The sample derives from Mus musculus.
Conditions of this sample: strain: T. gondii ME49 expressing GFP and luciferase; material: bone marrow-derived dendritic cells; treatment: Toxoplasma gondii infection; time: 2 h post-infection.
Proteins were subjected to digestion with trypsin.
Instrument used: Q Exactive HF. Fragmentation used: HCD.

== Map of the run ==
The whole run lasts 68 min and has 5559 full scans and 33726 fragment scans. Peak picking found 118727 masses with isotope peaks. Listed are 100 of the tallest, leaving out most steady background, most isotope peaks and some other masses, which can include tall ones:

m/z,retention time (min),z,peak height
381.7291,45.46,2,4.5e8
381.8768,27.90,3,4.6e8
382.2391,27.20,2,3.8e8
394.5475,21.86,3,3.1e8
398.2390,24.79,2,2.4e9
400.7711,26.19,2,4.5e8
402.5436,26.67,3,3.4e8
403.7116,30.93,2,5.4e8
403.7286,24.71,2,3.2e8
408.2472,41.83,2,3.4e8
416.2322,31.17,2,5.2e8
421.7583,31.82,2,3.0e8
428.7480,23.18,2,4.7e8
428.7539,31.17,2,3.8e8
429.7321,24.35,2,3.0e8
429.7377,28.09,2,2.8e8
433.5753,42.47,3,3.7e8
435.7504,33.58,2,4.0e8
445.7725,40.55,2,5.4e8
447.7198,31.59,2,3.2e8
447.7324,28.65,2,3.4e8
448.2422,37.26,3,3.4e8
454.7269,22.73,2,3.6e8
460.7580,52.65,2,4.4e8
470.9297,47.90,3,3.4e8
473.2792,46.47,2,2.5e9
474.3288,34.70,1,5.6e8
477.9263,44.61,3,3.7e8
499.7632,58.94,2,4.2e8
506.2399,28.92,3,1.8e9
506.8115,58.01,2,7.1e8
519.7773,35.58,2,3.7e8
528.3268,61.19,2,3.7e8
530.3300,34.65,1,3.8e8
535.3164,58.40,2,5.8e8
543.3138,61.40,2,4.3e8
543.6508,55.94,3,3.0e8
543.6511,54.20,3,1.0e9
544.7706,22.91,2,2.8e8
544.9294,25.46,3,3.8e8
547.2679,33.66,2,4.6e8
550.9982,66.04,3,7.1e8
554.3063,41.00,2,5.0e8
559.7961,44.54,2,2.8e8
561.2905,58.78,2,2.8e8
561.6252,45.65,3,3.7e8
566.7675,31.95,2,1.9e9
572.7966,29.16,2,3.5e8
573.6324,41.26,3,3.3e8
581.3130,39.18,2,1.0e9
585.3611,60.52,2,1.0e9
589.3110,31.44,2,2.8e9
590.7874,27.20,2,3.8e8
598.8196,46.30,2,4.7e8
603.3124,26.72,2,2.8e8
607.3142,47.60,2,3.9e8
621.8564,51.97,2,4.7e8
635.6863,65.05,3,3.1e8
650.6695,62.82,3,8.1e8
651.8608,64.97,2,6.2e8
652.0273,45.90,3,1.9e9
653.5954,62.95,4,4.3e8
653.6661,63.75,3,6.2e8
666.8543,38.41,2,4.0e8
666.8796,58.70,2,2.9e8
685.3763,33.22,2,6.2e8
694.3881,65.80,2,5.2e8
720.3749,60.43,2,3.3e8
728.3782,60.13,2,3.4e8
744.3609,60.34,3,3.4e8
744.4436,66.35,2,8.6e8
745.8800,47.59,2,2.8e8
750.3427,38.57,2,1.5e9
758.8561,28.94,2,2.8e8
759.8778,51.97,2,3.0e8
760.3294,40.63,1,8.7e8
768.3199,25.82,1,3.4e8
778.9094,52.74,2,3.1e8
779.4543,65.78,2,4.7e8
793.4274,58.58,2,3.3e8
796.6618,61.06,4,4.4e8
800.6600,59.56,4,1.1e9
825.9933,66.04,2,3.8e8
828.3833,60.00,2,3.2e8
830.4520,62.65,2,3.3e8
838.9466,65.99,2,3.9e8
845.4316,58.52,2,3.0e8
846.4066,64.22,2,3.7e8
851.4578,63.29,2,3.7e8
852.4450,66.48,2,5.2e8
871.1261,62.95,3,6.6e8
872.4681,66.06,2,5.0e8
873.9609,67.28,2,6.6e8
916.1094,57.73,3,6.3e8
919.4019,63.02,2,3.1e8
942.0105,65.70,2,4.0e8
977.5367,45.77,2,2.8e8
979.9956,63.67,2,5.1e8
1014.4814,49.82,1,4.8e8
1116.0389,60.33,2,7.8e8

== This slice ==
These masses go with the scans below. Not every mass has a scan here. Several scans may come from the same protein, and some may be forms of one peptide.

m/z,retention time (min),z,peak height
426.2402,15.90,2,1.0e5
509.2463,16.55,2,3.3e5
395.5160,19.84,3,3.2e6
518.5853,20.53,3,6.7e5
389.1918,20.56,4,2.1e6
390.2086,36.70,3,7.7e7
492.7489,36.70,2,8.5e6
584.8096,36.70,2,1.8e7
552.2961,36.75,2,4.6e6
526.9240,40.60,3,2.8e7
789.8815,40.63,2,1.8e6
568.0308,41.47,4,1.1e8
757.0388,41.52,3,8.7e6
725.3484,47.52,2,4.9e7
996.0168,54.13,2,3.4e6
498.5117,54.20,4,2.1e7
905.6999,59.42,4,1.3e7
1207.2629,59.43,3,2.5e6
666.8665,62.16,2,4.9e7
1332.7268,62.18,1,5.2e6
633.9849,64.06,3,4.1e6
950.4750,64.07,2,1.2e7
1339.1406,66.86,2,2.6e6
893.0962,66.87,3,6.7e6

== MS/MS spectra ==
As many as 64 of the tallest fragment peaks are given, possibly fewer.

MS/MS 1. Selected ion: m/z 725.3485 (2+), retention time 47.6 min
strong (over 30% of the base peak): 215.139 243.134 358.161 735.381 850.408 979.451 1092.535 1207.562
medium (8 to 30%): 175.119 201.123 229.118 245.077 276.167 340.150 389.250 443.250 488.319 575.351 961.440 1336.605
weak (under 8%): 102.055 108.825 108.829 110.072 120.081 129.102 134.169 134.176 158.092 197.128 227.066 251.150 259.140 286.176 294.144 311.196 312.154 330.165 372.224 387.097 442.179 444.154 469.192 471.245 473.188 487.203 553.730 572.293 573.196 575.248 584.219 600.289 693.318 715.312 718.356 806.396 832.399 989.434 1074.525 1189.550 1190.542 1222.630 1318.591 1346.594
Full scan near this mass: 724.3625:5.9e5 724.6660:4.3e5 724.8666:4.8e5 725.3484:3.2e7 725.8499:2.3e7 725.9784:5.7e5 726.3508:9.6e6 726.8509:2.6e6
Fragment matches: {"102.055": "E immonium", "158.092": "y1-NH3", "175.119": "y1", "201.123": "internal DL-CO", "215.139": "a2", "227.066": "internal ED-H2O", "229.118": "internal DL", "243.134": "b2", "245.077": "internal ED", "259.140": "y2-NH3", "276.167": "y2", "330.165": "a3", "340.150": "b3-H2O", "358.161": "b3", "372.224": "y3-NH3", "389.250": "y3", "443.250": "a4", "471.245": "b4", "473.188": "internal DLED", "487.203": "internal EDLE", "488.319": "y4", "572.293": "a5", "575.351": "y5", "600.289": "b5", "715.312": "b6", "718.356": "y6-NH3", "735.381": "y6", "832.399": "y7-H2O", "850.408": "y7", "961.440": "y8-H2O", "979.451": "y8", "1074.525": "y9-H2O", "1092.535": "y9", "1189.550": "y10-H2O", "1190.542": "y10-NH3", "1207.562": "y10", "1318.591": "y11-H2O", "1336.605": "y11"}
Assignment: LEDLEDC[Carbamidomethyl]SVLTR
Conf.: 99%

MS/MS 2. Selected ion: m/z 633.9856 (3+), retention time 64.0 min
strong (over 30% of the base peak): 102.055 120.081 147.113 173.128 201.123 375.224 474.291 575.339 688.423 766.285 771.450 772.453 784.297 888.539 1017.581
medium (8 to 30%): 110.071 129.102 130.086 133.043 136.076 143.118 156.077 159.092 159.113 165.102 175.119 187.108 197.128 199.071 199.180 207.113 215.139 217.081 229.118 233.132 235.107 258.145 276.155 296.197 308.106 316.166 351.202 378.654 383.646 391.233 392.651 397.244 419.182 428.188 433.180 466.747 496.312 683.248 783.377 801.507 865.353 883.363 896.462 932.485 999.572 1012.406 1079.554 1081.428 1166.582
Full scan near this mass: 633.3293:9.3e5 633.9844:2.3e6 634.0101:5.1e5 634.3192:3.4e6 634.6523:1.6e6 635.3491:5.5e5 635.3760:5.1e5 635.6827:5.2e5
Fragment matches: {"102.055": "E immonium", "129.102": "y1-H2O", "130.086": "y1-NH3", "147.113": "y1", "173.128": "internal TV-CO", "197.128": "b2-CH4SO", "199.071": "internal DT-H2O", "201.123": "internal TV", "215.139": "internal IT", "217.081": "internal DT", "229.118": "internal VE", "233.132": "a2", "258.145": "y2-H2O", "276.155": "y2", "375.224": "y3", "383.646": "b6-H2O 2+", "392.651": "b6 2+", "433.180": "b7-H2O 2+", "474.291": "y4", "575.339": "y5", "683.248": "b5", "688.423": "y6", "766.285": "b6-H2O", "784.297": "b6", "801.507": "y7", "865.353": "b7-H2O", "883.363": "b7", "888.539": "y8", "999.572": "y9-H2O", "1012.406": "b8", "1017.581": "y9", "1081.428": "b9-H2O"}
Assignment: M[Oxidation]LC[Trioxidation]RDTVESLITVVEK
Conf.: 85%
Other possibilities: anything else 15%

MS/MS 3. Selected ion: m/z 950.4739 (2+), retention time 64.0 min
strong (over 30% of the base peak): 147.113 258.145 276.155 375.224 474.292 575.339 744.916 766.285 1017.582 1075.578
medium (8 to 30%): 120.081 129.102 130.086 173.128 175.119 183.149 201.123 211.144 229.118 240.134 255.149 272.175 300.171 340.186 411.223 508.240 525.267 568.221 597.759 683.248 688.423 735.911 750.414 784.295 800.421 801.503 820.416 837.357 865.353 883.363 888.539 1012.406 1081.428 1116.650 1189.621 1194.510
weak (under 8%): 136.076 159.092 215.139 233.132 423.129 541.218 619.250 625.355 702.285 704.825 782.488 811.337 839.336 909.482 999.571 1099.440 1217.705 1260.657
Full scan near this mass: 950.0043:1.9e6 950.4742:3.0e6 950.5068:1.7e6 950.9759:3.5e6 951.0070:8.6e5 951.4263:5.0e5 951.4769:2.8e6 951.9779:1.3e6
The same neutral mass as scan 2, at another charge and at about the same time. Recurring here: that scan's y2, y3, y4, y5, y6, y7, y8 and y9.
Fragment matches: {"129.102": "y1-H2O", "130.086": "y1-NH3", "147.113": "y1", "173.128": "internal TV-CO", "201.123": "internal TV", "215.139": "internal IT", "229.118": "internal VE", "233.132": "a2", "258.145": "y2-H2O", "276.155": "y2", "375.224": "y3", "423.129": "internal C[Trioxidation]RD", "474.292": "y4", "541.218": "b9-H2O 2+", "568.221": "b4", "575.339": "y5", "597.759": "b10-H2O 2+", "619.250": "b5-CH4SO", "683.248": "b5", "688.423": "y6", "704.825": "b12-H2O 2+", "735.911": "y13-H2O 2+", "744.916": "y13 2+", "766.285": "b6-H2O", "784.295": "b6", "801.503": "y7", "820.416": "y14 2+", "865.353": "b7-H2O", "883.363": "b7", "888.539": "y8", "999.571": "y9-H2O", "1012.406": "b8", "1017.582": "y9", "1081.428": "b9-H2O", "1099.440": "b9", "1116.650": "y10", "1194.510": "b10-H2O", "1217.705": "y11"}
Assignment: M[Oxidation]LC[Trioxidation]RDTVESLITVVEK
Conf.: 85%
Other possibilities: anything else 15%

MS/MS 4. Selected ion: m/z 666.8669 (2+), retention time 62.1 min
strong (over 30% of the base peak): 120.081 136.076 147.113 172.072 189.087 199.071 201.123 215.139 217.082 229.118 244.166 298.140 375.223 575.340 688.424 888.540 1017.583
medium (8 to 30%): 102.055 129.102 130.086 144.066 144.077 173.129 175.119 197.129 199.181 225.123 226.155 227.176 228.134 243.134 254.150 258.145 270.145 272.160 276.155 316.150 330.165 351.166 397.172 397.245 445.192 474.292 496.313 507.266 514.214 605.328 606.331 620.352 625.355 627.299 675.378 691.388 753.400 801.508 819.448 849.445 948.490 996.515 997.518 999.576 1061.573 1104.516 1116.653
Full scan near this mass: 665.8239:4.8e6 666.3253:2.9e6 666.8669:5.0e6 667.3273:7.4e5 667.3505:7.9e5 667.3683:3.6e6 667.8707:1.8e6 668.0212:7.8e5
Relative to scan 3, the neutral mass is about 567.21 Da lighter. The peaks in common include that scan's y3, y4, y5, y6, y7, y8, y9 and y10. Shifted by that mass: that scan's b6 to 217.082 (b2 here), b7 to 316.150 (b3 here), b8 to 445.192 (b4 here).
Fragment matches: {"102.055": "E immonium", "129.102": "y1-H2O", "130.086": "y1-NH3", "147.113": "y1", "173.129": "internal TV-CO", "189.087": "a2", "197.129": "internal IT-H2O", "199.071": "b2-H2O", "199.181": "internal LI-CO", "201.123": "internal TV", "215.139": "internal IT", "217.082": "b2", "227.176": "internal LI", "229.118": "internal VE", "258.145": "y2-H2O", "276.155": "y2", "298.140": "b3-H2O", "316.150": "b3", "330.165": "internal TVE", "375.223": "y3", "445.192": "b4", "474.292": "y4", "514.214": "b5-H2O", "575.340": "y5", "627.299": "b6-H2O", "688.424": "y6", "801.508": "y7", "888.540": "y8", "999.576": "y9-H2O", "1017.583": "y9", "1116.653": "y10"}
Assignment: DTVESLITVVEK
Conf.: 99%

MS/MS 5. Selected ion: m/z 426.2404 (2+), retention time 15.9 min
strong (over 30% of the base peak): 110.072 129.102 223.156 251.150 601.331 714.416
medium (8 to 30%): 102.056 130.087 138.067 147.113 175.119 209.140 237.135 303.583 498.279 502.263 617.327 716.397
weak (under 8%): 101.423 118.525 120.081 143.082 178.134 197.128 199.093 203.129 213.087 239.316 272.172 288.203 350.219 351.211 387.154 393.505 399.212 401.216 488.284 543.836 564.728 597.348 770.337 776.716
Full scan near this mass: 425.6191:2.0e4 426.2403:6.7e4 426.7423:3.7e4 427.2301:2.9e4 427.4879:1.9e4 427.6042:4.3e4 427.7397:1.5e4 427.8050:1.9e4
Fragment matches: {"102.056": "E immonium", "110.072": "H immonium", "175.119": "y1", "223.156": "a2", "251.150": "b2", "350.219": "b3", "401.216": "y3", "502.263": "y4", "601.331": "y5", "714.416": "y6"}
Assignment: HLVTPER
Conf.: 99%

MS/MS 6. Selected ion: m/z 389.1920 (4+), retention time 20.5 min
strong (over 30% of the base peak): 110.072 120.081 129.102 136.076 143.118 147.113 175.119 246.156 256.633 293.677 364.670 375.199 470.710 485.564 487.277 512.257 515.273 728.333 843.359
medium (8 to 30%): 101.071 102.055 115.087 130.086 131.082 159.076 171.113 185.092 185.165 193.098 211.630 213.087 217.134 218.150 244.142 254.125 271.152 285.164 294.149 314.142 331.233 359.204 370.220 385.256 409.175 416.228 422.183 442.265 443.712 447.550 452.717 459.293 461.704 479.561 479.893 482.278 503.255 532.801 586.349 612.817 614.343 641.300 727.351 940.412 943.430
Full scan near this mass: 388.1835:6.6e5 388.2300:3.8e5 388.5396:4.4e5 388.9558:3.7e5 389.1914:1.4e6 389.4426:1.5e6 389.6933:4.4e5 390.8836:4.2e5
Fragment matches: {"102.055": "E immonium", "110.072": "H immonium", "120.081": "F immonium", "175.119": "y1", "185.092": "internal PD-CO", "213.087": "internal PD", "246.156": "y2", "256.633": "y4 2+", "271.152": "internal NR", "314.142": "y8 3+", "364.670": "y6 2+", "370.220": "b3", "375.199": "y3", "422.183": "y7 2+", "447.550": "y11 3+", "461.704": "y8-H2O 2+", "470.710": "y8 2+", "485.564": "y12 3+", "512.257": "y4", "515.273": "internal NRPF", "586.349": "a5", "614.343": "b5", "641.300": "y5", "728.333": "y6", "843.359": "y7", "940.412": "y8"}
Assignment: VNRPFPDSEHEAR
Conf.: 99%

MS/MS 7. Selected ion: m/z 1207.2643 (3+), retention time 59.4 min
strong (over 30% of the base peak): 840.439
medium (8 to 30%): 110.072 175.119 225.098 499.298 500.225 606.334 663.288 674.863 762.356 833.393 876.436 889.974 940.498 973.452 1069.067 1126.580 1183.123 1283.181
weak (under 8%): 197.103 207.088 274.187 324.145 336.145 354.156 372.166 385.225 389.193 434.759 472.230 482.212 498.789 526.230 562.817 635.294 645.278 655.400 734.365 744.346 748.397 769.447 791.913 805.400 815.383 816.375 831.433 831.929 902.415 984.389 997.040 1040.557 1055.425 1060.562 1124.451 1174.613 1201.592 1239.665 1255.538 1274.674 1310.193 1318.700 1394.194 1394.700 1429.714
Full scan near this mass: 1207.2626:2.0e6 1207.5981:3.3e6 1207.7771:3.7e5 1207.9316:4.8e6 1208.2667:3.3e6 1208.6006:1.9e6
Fragment matches: {"110.072": "H immonium", "175.119": "y1", "197.103": "a2", "207.088": "b2-H2O", "225.098": "b2", "274.187": "y2", "354.156": "b3-H2O", "372.166": "b3", "385.225": "y6 2+", "434.759": "y7 2+", "472.230": "a4", "482.212": "b4-H2O", "498.789": "y8 2+", "499.298": "y4", "500.225": "b4", "526.230": "internal SFQY", "562.817": "y9 2+", "606.334": "y10 2+", "635.294": "a5", "645.278": "b5-H2O", "655.400": "y5", "663.288": "b5", "674.863": "y11 2+", "734.365": "a6", "744.346": "b6-H2O", "748.397": "y12 2+", "762.356": "b6", "769.447": "y6", "791.913": "y13 2+", "805.400": "a7", "815.383": "b7-H2O", "816.375": "b7-NH3", "831.433": "y14-H2O 2+", "831.929": "y14-NH3 2+", "833.393": "b7", "840.439": "y14 2+", "889.974": "y15 2+", "940.498": "y16 2+", "984.389": "b8", "997.040": "y17 2+", "1040.557": "y18 2+", "1055.425": "b9", "1060.562": "y19-NH3 2+", "1069.067": "y19 2+", "1124.451": "b10-H2O", "1126.580": "y20 2+", "1174.613": "y21-NH3 2+", "1183.123": "y21 2+", "1201.592": "precursor-NH3 3+", "1239.665": "y22 2+", "1255.538": "b11", "1274.674": "y23-NH3 2+", "1283.181": "y23 2+", "1310.193": "y24-NH3 2+", "1318.700": "y24 2+", "1394.194": "y25 2+", "1394.700": "y25 2+ iso1", "1429.714": "y26 2+"}
Assignment: HSFQYVAC[Trioxidation]ASLLDGSITVPSFHSQQVNRPQVR
Conf.: 90%

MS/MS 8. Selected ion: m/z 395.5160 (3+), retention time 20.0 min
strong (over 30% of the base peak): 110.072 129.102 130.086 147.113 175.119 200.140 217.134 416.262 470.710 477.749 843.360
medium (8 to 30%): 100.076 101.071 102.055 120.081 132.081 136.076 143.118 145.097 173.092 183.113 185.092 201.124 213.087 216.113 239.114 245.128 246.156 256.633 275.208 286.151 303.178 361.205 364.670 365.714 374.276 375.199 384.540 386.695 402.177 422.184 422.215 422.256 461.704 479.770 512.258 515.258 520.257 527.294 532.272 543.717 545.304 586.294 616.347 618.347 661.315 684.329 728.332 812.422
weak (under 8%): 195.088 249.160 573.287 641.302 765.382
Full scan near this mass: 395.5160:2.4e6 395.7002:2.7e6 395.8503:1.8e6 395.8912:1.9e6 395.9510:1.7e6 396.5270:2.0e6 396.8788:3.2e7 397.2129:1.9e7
Compared with scan 6, this peptide measures about 369.21 Da lighter. Shared peaks include scan 6's y4, y4 2+, y5, y6, y6 2+, y7, y7 2+ and y8 2+. Moved by the same mass: scan 6's b5 to 245.128 (b2 here).
Fragment matches: {"102.055": "E immonium", "110.072": "H immonium", "120.081": "F immonium", "175.119": "y1", "217.134": "a2", "245.128": "b2", "246.156": "y2", "256.633": "y4 2+", "364.670": "y6 2+", "375.199": "y3", "422.184": "y7 2+", "461.704": "y8-H2O 2+", "470.710": "y8 2+", "512.258": "y4", "641.302": "y5", "728.332": "y6", "843.360": "y7"}
Assignment: PFPDSEHEAR
Conf.: 99%

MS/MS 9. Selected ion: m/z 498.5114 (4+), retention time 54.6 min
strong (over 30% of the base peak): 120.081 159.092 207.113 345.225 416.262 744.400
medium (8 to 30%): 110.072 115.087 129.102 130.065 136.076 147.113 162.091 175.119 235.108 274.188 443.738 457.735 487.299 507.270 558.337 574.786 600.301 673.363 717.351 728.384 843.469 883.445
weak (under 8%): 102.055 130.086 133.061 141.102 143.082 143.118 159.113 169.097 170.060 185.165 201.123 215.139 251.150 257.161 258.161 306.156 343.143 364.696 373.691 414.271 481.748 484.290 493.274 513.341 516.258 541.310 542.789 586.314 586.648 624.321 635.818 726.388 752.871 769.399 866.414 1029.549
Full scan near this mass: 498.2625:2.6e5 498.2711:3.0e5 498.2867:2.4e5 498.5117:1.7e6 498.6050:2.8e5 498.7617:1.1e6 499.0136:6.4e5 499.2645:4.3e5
Fragment matches: {"110.072": "H immonium", "115.087": "internal AA-CO", "120.081": "F immonium", "141.102": "internal PA-CO", "143.082": "internal AA", "159.092": "W immonium", "169.097": "internal PA", "175.119": "y1", "207.113": "a2", "235.108": "b2", "251.150": "internal HL", "257.161": "y2-NH3", "274.188": "y2", "306.156": "internal PAH", "345.225": "y3", "416.262": "y4", "481.748": "b9 2+", "487.299": "y5", "541.310": "y6-NH3", "558.337": "y6", "574.786": "b10 2+", "586.314": "y17 3+", "586.648": "y17 3+ iso1", "624.321": "b11 2+", "673.363": "y7", "717.351": "b13 2+", "726.388": "y14 2+", "744.400": "y8", "752.871": "b14 2+", "843.469": "y9", "1029.549": "y10"}
Assignment: SFPAHLATHWVADAAAAVR
Conf.: 99%

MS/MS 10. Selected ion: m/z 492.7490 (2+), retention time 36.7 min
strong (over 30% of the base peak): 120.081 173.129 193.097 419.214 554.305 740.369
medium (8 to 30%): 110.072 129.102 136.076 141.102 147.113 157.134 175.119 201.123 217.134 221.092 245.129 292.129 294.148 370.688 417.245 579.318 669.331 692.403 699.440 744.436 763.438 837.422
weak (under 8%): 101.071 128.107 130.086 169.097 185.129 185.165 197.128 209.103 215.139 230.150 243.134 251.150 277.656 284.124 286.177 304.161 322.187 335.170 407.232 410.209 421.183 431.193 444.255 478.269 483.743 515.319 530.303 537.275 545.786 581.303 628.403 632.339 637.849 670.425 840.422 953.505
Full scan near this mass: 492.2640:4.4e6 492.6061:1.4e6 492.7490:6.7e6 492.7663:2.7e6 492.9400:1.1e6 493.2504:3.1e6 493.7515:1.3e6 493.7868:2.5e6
Fragment matches: {"110.072": "H immonium", "120.081": "F immonium", "141.102": "internal PA-CO", "169.097": "internal PA", "175.119": "y1", "215.139": "internal IE-CO", "217.134": "a2", "243.134": "internal IE", "245.129": "b2", "251.150": "internal HI", "277.656": "y4 2+", "284.124": "internal PAD", "304.161": "y2", "335.170": "y5 2+", "370.688": "y6 2+", "410.209": "y7-H2O 2+", "417.245": "y3", "419.214": "y7 2+", "421.183": "internal PADH", "431.193": "b4", "483.743": "precursor-H2O 2+", "537.275": "y4-NH3", "554.305": "y4", "669.331": "y5", "740.369": "y6", "837.422": "y7"}
Assignment: FPADHIER
Conf.: 99%

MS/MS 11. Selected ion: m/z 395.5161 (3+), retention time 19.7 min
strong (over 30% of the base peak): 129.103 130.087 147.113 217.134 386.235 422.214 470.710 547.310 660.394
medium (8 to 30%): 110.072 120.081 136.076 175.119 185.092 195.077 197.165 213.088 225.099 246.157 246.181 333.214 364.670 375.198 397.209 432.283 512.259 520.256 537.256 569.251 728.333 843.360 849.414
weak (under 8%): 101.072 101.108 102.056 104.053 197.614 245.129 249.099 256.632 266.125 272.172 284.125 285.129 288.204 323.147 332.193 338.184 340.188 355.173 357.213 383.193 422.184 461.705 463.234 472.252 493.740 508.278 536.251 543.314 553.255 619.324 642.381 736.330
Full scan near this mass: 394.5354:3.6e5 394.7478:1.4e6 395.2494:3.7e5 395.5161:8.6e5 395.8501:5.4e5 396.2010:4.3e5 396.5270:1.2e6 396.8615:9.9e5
The same precursor as scan 8 and at about the same time. Recurring here: scan 8's y3, y4, y4 2+, y6, y6 2+, y7, y7 2+ and y8 2+.
Fragment matches: {"102.056": "E immonium", "110.072": "H immonium", "120.081": "F immonium", "175.119": "y1", "217.134": "a2", "245.129": "b2", "246.157": "y2", "256.632": "y4 2+", "364.670": "y6 2+", "375.198": "y3", "422.184": "y7 2+", "461.705": "y8-H2O 2+", "470.710": "y8 2+", "512.259": "y4", "728.333": "y6", "843.360": "y7"}
Assignment: PFPDSEHEAR
Conf.: 99%

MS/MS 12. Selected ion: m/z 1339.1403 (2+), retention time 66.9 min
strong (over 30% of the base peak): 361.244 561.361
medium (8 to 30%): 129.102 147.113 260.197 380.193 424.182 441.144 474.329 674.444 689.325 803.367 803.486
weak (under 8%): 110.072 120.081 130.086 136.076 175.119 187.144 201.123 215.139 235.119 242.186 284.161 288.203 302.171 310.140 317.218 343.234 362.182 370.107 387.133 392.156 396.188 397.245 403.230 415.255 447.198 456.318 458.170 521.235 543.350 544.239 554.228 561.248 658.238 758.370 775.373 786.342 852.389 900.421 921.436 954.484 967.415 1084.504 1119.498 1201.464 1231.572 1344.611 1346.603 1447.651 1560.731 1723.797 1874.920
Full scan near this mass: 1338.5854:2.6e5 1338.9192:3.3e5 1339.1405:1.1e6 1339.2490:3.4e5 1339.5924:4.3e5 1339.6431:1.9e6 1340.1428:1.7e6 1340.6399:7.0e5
Fragment matches: {"110.072": "H immonium", "120.081": "F immonium", "129.102": "y1-H2O", "130.086": "y1-NH3", "136.076": "Y immonium", "147.113": "y1", "201.123": "internal IS", "215.139": "a2", "235.119": "internal HP", "242.186": "y2-H2O", "260.197": "y2", "284.161": "internal SIT-H2O", "302.171": "internal SIT", "310.140": "internal PPD", "343.234": "y3-H2O", "361.244": "y3", "362.182": "b3-H2O", "380.193": "b3", "396.188": "internal NPPS", "415.255": "internal ISIT", "424.182": "internal PPDN", "447.198": "internal HPPD", "456.318": "y4-H2O", "474.329": "y4", "521.235": "internal PPDNP", "543.350": "y5-H2O", "544.239": "internal PPSFD", "561.361": "y5", "674.444": "y6", "689.325": "b6", "775.373": "a7", "786.342": "b7-NH3", "803.367": "b7", "803.486": "y7", "900.421": "b8", "954.484": "y8", "1084.504": "b10", "1231.572": "b11", "1346.603": "b12", "1447.651": "b13", "1560.731": "b14", "1723.797": "b15", "1874.920": "y16"}
Assignment: LEHPPDNPPSFDTLYC[Trioxidation]EISITLK
Conf.: 90%

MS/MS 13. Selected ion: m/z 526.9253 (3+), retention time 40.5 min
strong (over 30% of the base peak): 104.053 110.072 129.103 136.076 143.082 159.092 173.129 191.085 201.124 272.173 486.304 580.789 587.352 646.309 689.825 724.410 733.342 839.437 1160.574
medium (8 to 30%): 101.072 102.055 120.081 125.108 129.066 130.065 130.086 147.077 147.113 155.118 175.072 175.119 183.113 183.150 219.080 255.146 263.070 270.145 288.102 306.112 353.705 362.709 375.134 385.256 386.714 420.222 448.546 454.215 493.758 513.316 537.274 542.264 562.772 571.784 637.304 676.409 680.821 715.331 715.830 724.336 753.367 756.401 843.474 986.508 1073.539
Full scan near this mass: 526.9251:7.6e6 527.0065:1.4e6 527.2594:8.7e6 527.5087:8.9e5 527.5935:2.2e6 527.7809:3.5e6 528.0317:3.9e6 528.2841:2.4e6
Fragment matches: {"104.053": "M immonium", "110.072": "H immonium", "120.081": "F immonium", "147.077": "internal SS-CO", "173.129": "a2", "175.072": "internal SS", "175.119": "y1", "183.113": "b2-H2O", "191.085": "internal SM-CO", "201.124": "b2", "219.080": "internal SM", "255.146": "y2-NH3", "270.145": "b3-H2O", "272.173": "y2", "288.102": "internal SSM-H2O", "306.112": "internal SSM", "353.705": "y6-H2O 2+", "362.709": "y6 2+", "385.256": "y3", "420.222": "y7 2+", "486.304": "y4", "493.758": "y8 2+", "537.274": "y9 2+", "571.784": "y10-H2O 2+", "580.789": "y10 2+", "587.352": "y5", "637.304": "y11-H2O 2+", "646.309": "y11 2+", "680.821": "y12-H2O 2+", "689.825": "y12 2+", "724.336": "y13-H2O 2+", "724.410": "y6", "733.342": "y13 2+", "839.437": "y7", "986.508": "y8", "1073.539": "y9", "1160.574": "y10"}
Assignment: LSSMSSFDHTTLPR
Conf.: 99%

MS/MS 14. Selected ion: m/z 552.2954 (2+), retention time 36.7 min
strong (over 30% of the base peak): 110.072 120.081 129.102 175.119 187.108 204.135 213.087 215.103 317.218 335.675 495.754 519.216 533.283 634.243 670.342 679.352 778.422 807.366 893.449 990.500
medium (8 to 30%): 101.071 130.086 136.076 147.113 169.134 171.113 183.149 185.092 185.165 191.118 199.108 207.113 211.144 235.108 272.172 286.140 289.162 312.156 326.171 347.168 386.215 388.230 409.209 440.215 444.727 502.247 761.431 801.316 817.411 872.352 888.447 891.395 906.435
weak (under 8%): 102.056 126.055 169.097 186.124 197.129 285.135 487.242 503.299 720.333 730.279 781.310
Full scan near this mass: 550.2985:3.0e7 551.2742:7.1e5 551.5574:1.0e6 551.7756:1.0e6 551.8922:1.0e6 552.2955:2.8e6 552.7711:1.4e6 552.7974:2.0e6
Fragment matches: {"101.071": "Q immonium", "136.076": "Y immonium", "175.119": "y1", "183.149": "a2", "211.144": "b2", "289.162": "y2", "312.156": "internal PDV", "326.171": "b3", "388.230": "y3", "440.215": "internal PDVQ", "487.242": "y8-NH3 2+", "495.754": "y8 2+", "533.283": "y4-H2O", "679.352": "y5", "778.422": "y6", "893.449": "y7", "990.500": "y8"}
Assignment: IPDVQYVNR
Conf.: 99%

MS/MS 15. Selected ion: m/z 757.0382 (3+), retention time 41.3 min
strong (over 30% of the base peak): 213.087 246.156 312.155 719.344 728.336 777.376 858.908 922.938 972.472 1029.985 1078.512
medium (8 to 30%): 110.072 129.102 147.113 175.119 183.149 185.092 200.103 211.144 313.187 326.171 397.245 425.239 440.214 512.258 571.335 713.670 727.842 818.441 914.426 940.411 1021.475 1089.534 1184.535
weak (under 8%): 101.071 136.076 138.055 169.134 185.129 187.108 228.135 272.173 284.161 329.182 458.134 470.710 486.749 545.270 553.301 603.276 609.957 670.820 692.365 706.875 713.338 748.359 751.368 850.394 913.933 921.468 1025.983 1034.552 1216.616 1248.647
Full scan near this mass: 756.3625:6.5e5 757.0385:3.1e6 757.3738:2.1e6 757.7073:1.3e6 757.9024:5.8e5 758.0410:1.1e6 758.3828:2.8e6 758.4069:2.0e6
Relative to scan 6, the neutral mass is about 715.35 Da heavier. Shared peaks include scan 6's y1, y2, y4, y6, y8 and y8 2+.
Fragment matches: {"101.071": "Q immonium", "110.072": "H immonium", "136.076": "Y immonium", "175.119": "y1", "183.149": "a2", "185.092": "internal PD-CO", "211.144": "b2", "213.087": "internal PD", "228.135": "internal VQ", "246.156": "y2", "312.155": "internal PDV", "326.171": "b3", "397.245": "a4", "425.239": "b4", "440.214": "internal PDVQ", "470.710": "y8 2+", "512.258": "y4", "553.301": "b5", "603.276": "internal PDVQY", "670.820": "y11 2+", "719.344": "y18 3+", "727.842": "y12 2+", "728.336": "y6", "751.368": "precursor-NH3 3+", "777.376": "y13 2+", "850.394": "y14-NH3 2+", "858.908": "y14 2+", "913.933": "y15-H2O 2+", "914.426": "y15-NH3 2+", "922.938": "y15 2+", "940.411": "y8", "972.472": "y16 2+", "1021.475": "y17-NH3 2+", "1029.985": "y17 2+", "1078.512": "y18 2+", "1184.535": "y10"}
Assignment: IPDVQYVNRPFPDSEHEAR
Conf.: 99%

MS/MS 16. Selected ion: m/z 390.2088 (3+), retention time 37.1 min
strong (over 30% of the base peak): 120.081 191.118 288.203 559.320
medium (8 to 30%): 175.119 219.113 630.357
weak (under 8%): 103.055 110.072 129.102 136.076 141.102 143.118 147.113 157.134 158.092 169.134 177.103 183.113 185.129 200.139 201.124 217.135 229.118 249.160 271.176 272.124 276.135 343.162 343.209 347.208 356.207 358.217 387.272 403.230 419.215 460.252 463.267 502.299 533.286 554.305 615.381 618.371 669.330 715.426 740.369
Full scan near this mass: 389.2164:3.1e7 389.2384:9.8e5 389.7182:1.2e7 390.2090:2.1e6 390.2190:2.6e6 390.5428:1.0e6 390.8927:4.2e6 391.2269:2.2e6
Relative to scan 10, this peptide measures about 184.12 Da heavier. The two peak together, so the shorter may have broken off the longer in the ion source. The peaks in common include scan 10's y1, y4, y5, y6 and y7 2+.
Fragment matches: {"110.072": "H immonium", "120.081": "F immonium", "157.134": "a2", "158.092": "y1-NH3", "175.119": "y1", "185.129": "b2", "419.215": "y7 2+", "554.305": "y4", "669.330": "y5", "740.369": "y6"}
Assignment: ALFPADHIER
Conf.: 98%
Further peaks fit a co-eluting peptide: FAGVDIR (2+, m/z 389.22): b2 219.113, b3 276.135, y2 288.203, y3 403.230, y4 502.299, y5 559.320, y6 630.357

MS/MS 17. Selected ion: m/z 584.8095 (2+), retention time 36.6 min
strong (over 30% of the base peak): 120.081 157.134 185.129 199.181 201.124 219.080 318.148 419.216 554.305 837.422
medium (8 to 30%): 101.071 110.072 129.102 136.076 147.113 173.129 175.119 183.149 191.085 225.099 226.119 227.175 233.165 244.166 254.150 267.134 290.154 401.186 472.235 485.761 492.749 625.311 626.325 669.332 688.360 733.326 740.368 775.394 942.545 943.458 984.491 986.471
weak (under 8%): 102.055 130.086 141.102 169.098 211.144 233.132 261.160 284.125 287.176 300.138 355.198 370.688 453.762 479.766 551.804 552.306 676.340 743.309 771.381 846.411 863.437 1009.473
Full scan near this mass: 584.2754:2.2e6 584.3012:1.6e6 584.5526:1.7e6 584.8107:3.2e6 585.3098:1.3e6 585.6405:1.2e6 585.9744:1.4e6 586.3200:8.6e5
The same neutral mass as scan 16, at another charge. Shared peaks include scan 16's b2, y1, y4, y5, y6 and y7 2+.
Fragment matches: {"102.055": "E immonium", "110.072": "H immonium", "120.081": "F immonium", "141.102": "internal PA-CO", "157.134": "a2", "169.098": "internal PA", "175.119": "y1", "185.129": "b2", "233.165": "internal LF-CO", "261.160": "internal LF", "284.125": "internal PAD", "370.688": "y6 2+", "419.216": "y7 2+", "492.749": "y8 2+", "554.305": "y4", "669.332": "y5", "740.368": "y6", "837.422": "y7", "984.491": "y8"}
Assignment: ALFPADHIER
Conf.: 99%

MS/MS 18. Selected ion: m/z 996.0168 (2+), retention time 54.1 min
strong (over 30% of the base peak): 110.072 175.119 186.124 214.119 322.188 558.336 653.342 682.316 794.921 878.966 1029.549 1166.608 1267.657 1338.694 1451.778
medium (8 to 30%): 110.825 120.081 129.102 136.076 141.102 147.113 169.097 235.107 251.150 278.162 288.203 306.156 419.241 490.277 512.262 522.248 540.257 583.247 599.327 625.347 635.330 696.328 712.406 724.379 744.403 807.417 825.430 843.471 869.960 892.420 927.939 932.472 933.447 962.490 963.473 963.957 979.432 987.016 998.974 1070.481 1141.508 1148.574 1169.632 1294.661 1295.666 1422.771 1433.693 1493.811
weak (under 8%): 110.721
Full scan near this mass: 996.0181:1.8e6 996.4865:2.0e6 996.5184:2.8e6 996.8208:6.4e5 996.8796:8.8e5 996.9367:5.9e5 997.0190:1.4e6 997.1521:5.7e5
The same neutral mass as scan 9, in a different charge state and at about the same time. The peaks in common include that scan's b2, y1, y6, y8, y9 and y10.
Fragment matches: {"110.072": "H immonium", "120.081": "F immonium", "141.102": "internal PA-CO", "169.097": "internal PA", "175.119": "y1", "214.119": "internal AAA", "235.107": "b2", "251.150": "internal HL", "306.156": "internal PAH", "322.188": "internal AHL", "419.241": "internal PAHL", "490.277": "internal PAHLA", "512.262": "a5", "522.248": "b5-H2O", "540.257": "b5", "558.336": "y6", "625.347": "a6", "635.330": "b6-H2O", "653.342": "b6", "724.379": "b7", "744.403": "y8", "794.921": "y15 2+", "807.417": "b8-H2O", "825.430": "b8", "843.471": "y9", "869.960": "y17-H2O 2+", "878.966": "y17 2+", "962.490": "b9", "987.016": "precursor-H2O 2+", "1029.549": "y10", "1148.574": "b10", "1166.608": "y11", "1267.657": "y12", "1338.694": "y13", "1433.693": "b13", "1451.778": "y14"}
Assignment: SFPAHLATHWVADAAAAVR
Conf.: 99%

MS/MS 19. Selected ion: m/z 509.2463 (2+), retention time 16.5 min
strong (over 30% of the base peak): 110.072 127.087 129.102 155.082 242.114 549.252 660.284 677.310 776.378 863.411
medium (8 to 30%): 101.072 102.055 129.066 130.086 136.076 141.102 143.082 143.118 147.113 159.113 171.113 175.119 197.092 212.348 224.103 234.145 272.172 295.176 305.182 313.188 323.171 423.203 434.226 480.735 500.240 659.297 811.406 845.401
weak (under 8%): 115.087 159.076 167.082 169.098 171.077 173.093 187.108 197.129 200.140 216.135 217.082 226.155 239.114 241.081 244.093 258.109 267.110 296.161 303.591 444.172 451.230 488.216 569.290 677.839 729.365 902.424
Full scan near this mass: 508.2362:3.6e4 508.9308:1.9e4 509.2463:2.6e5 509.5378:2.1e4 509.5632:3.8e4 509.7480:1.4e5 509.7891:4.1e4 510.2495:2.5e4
Fragment matches: {"101.072": "Q immonium", "102.055": "E immonium", "127.087": "a2", "129.102": "y1-H2O", "130.086": "y1-NH3", "147.113": "y1", "155.082": "b2", "159.076": "internal AS", "159.113": "internal SV-CO", "169.098": "internal SV-H2O", "187.108": "internal SV", "216.135": "y2-H2O", "224.103": "b3-H2O", "234.145": "y2", "242.114": "b3", "244.093": "internal QD", "305.182": "y3", "323.171": "b4-H2O", "423.203": "y8-H2O 2+", "434.226": "y4", "444.172": "internal QDEA", "451.230": "b5-H2O", "480.735": "y9 2+", "500.240": "precursor-H2O 2+", "549.252": "y5", "659.297": "y6-H2O", "660.284": "y6-NH3", "677.310": "y6", "776.378": "y7", "845.401": "y8-H2O", "863.411": "y8"}
Assignment: GPSVQDEASK
Conf.: 99%

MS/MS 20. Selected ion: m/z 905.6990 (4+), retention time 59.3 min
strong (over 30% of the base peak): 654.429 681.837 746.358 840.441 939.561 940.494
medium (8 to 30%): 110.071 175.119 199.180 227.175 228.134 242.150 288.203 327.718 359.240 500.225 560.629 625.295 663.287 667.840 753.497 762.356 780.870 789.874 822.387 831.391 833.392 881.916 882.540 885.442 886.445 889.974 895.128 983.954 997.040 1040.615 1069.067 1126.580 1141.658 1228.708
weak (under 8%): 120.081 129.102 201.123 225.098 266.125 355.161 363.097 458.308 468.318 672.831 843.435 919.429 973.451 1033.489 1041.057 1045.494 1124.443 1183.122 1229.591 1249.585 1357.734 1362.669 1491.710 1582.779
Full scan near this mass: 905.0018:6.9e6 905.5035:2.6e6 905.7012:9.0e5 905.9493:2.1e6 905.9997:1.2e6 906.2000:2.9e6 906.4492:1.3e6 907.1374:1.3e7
Fragment matches: {"110.071": "H immonium", "120.081": "F immonium", "175.119": "y1", "225.098": "b2", "500.225": "b4", "560.629": "y14 3+", "663.287": "b5", "762.356": "b6", "833.392": "b7", "840.441": "y14 2+", "889.974": "y15 2+", "940.494": "y16 2+", "997.040": "y17 2+", "1069.067": "y19 2+", "1124.443": "b10-H2O", "1126.580": "y20 2+", "1183.122": "y21 2+"}
Assignment: HSFQYVAC[Trioxidation]ASLLDGSITVPSFHSQQVNRPQVR
Conf.: 40%
Other possibilities: anything else 60%

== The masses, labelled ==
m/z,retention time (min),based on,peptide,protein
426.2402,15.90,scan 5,HLVTPER,Acod1
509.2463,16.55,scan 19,GPSVQDEASK,Acod1
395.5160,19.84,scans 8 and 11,PFPDSEHEAR,Acod1
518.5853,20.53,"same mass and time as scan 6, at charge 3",VNRPFPDSEHEAR,Acod1
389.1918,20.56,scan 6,VNRPFPDSEHEAR,Acod1
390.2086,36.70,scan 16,ALFPADHIER,Acod1
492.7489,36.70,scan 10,FPADHIER,Acod1
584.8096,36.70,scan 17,ALFPADHIER,Acod1
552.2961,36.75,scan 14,IPDVQYVNR,Acod1
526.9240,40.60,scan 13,LSSMSSFDHTTLPR,Acod1
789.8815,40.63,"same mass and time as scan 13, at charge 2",LSSMSSFDHTTLPR,Acod1
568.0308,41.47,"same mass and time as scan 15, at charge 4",IPDVQYVNRPFPDSEHEAR,Acod1
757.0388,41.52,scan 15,IPDVQYVNRPFPDSEHEAR,Acod1
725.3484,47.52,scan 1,LEDLEDC[Carbamidomethyl]SVLTR,Acod1
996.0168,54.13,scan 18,SFPAHLATHWVADAAAAVR,Acod1
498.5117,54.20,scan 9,SFPAHLATHWVADAAAAVR,Acod1
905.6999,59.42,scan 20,HSFQYVAC[Trioxidation]ASLLDGSITVPSFHSQQVNRPQVR (only a guess),"Acod1, if the peptide is right"
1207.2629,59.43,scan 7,HSFQYVAC[Trioxidation]ASLLDGSITVPSFHSQQVNRPQVR,Acod1
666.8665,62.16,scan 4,DTVESLITVVEK,Acod1
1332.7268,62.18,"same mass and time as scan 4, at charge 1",DTVESLITVVEK,Acod1
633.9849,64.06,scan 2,M[Oxidation]LC[Trioxidation]RDTVESLITVVEK,Acod1
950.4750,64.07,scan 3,M[Oxidation]LC[Trioxidation]RDTVESLITVVEK,Acod1
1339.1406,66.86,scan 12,LEHPPDNPPSFDTLYC[Trioxidation]EISITLK,Acod1
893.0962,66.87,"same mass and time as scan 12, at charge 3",LEHPPDNPPSFDTLYC[Trioxidation]EISITLK,Acod1

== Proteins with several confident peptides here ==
- Scans 1, 2, 3, 4, 5, 6, 7, 8, 9, 10, 11, 12, 13, 14, 15, 16, 17, 18 and 19: 15 peptides of Cis-aconitate decarboxylase (Acod1, P54987). These scans cover residues 273-291, 293-309, 314-364, 372-394, 430-457 and 461-484 of its 488 residues. Scan 20 may belong here too.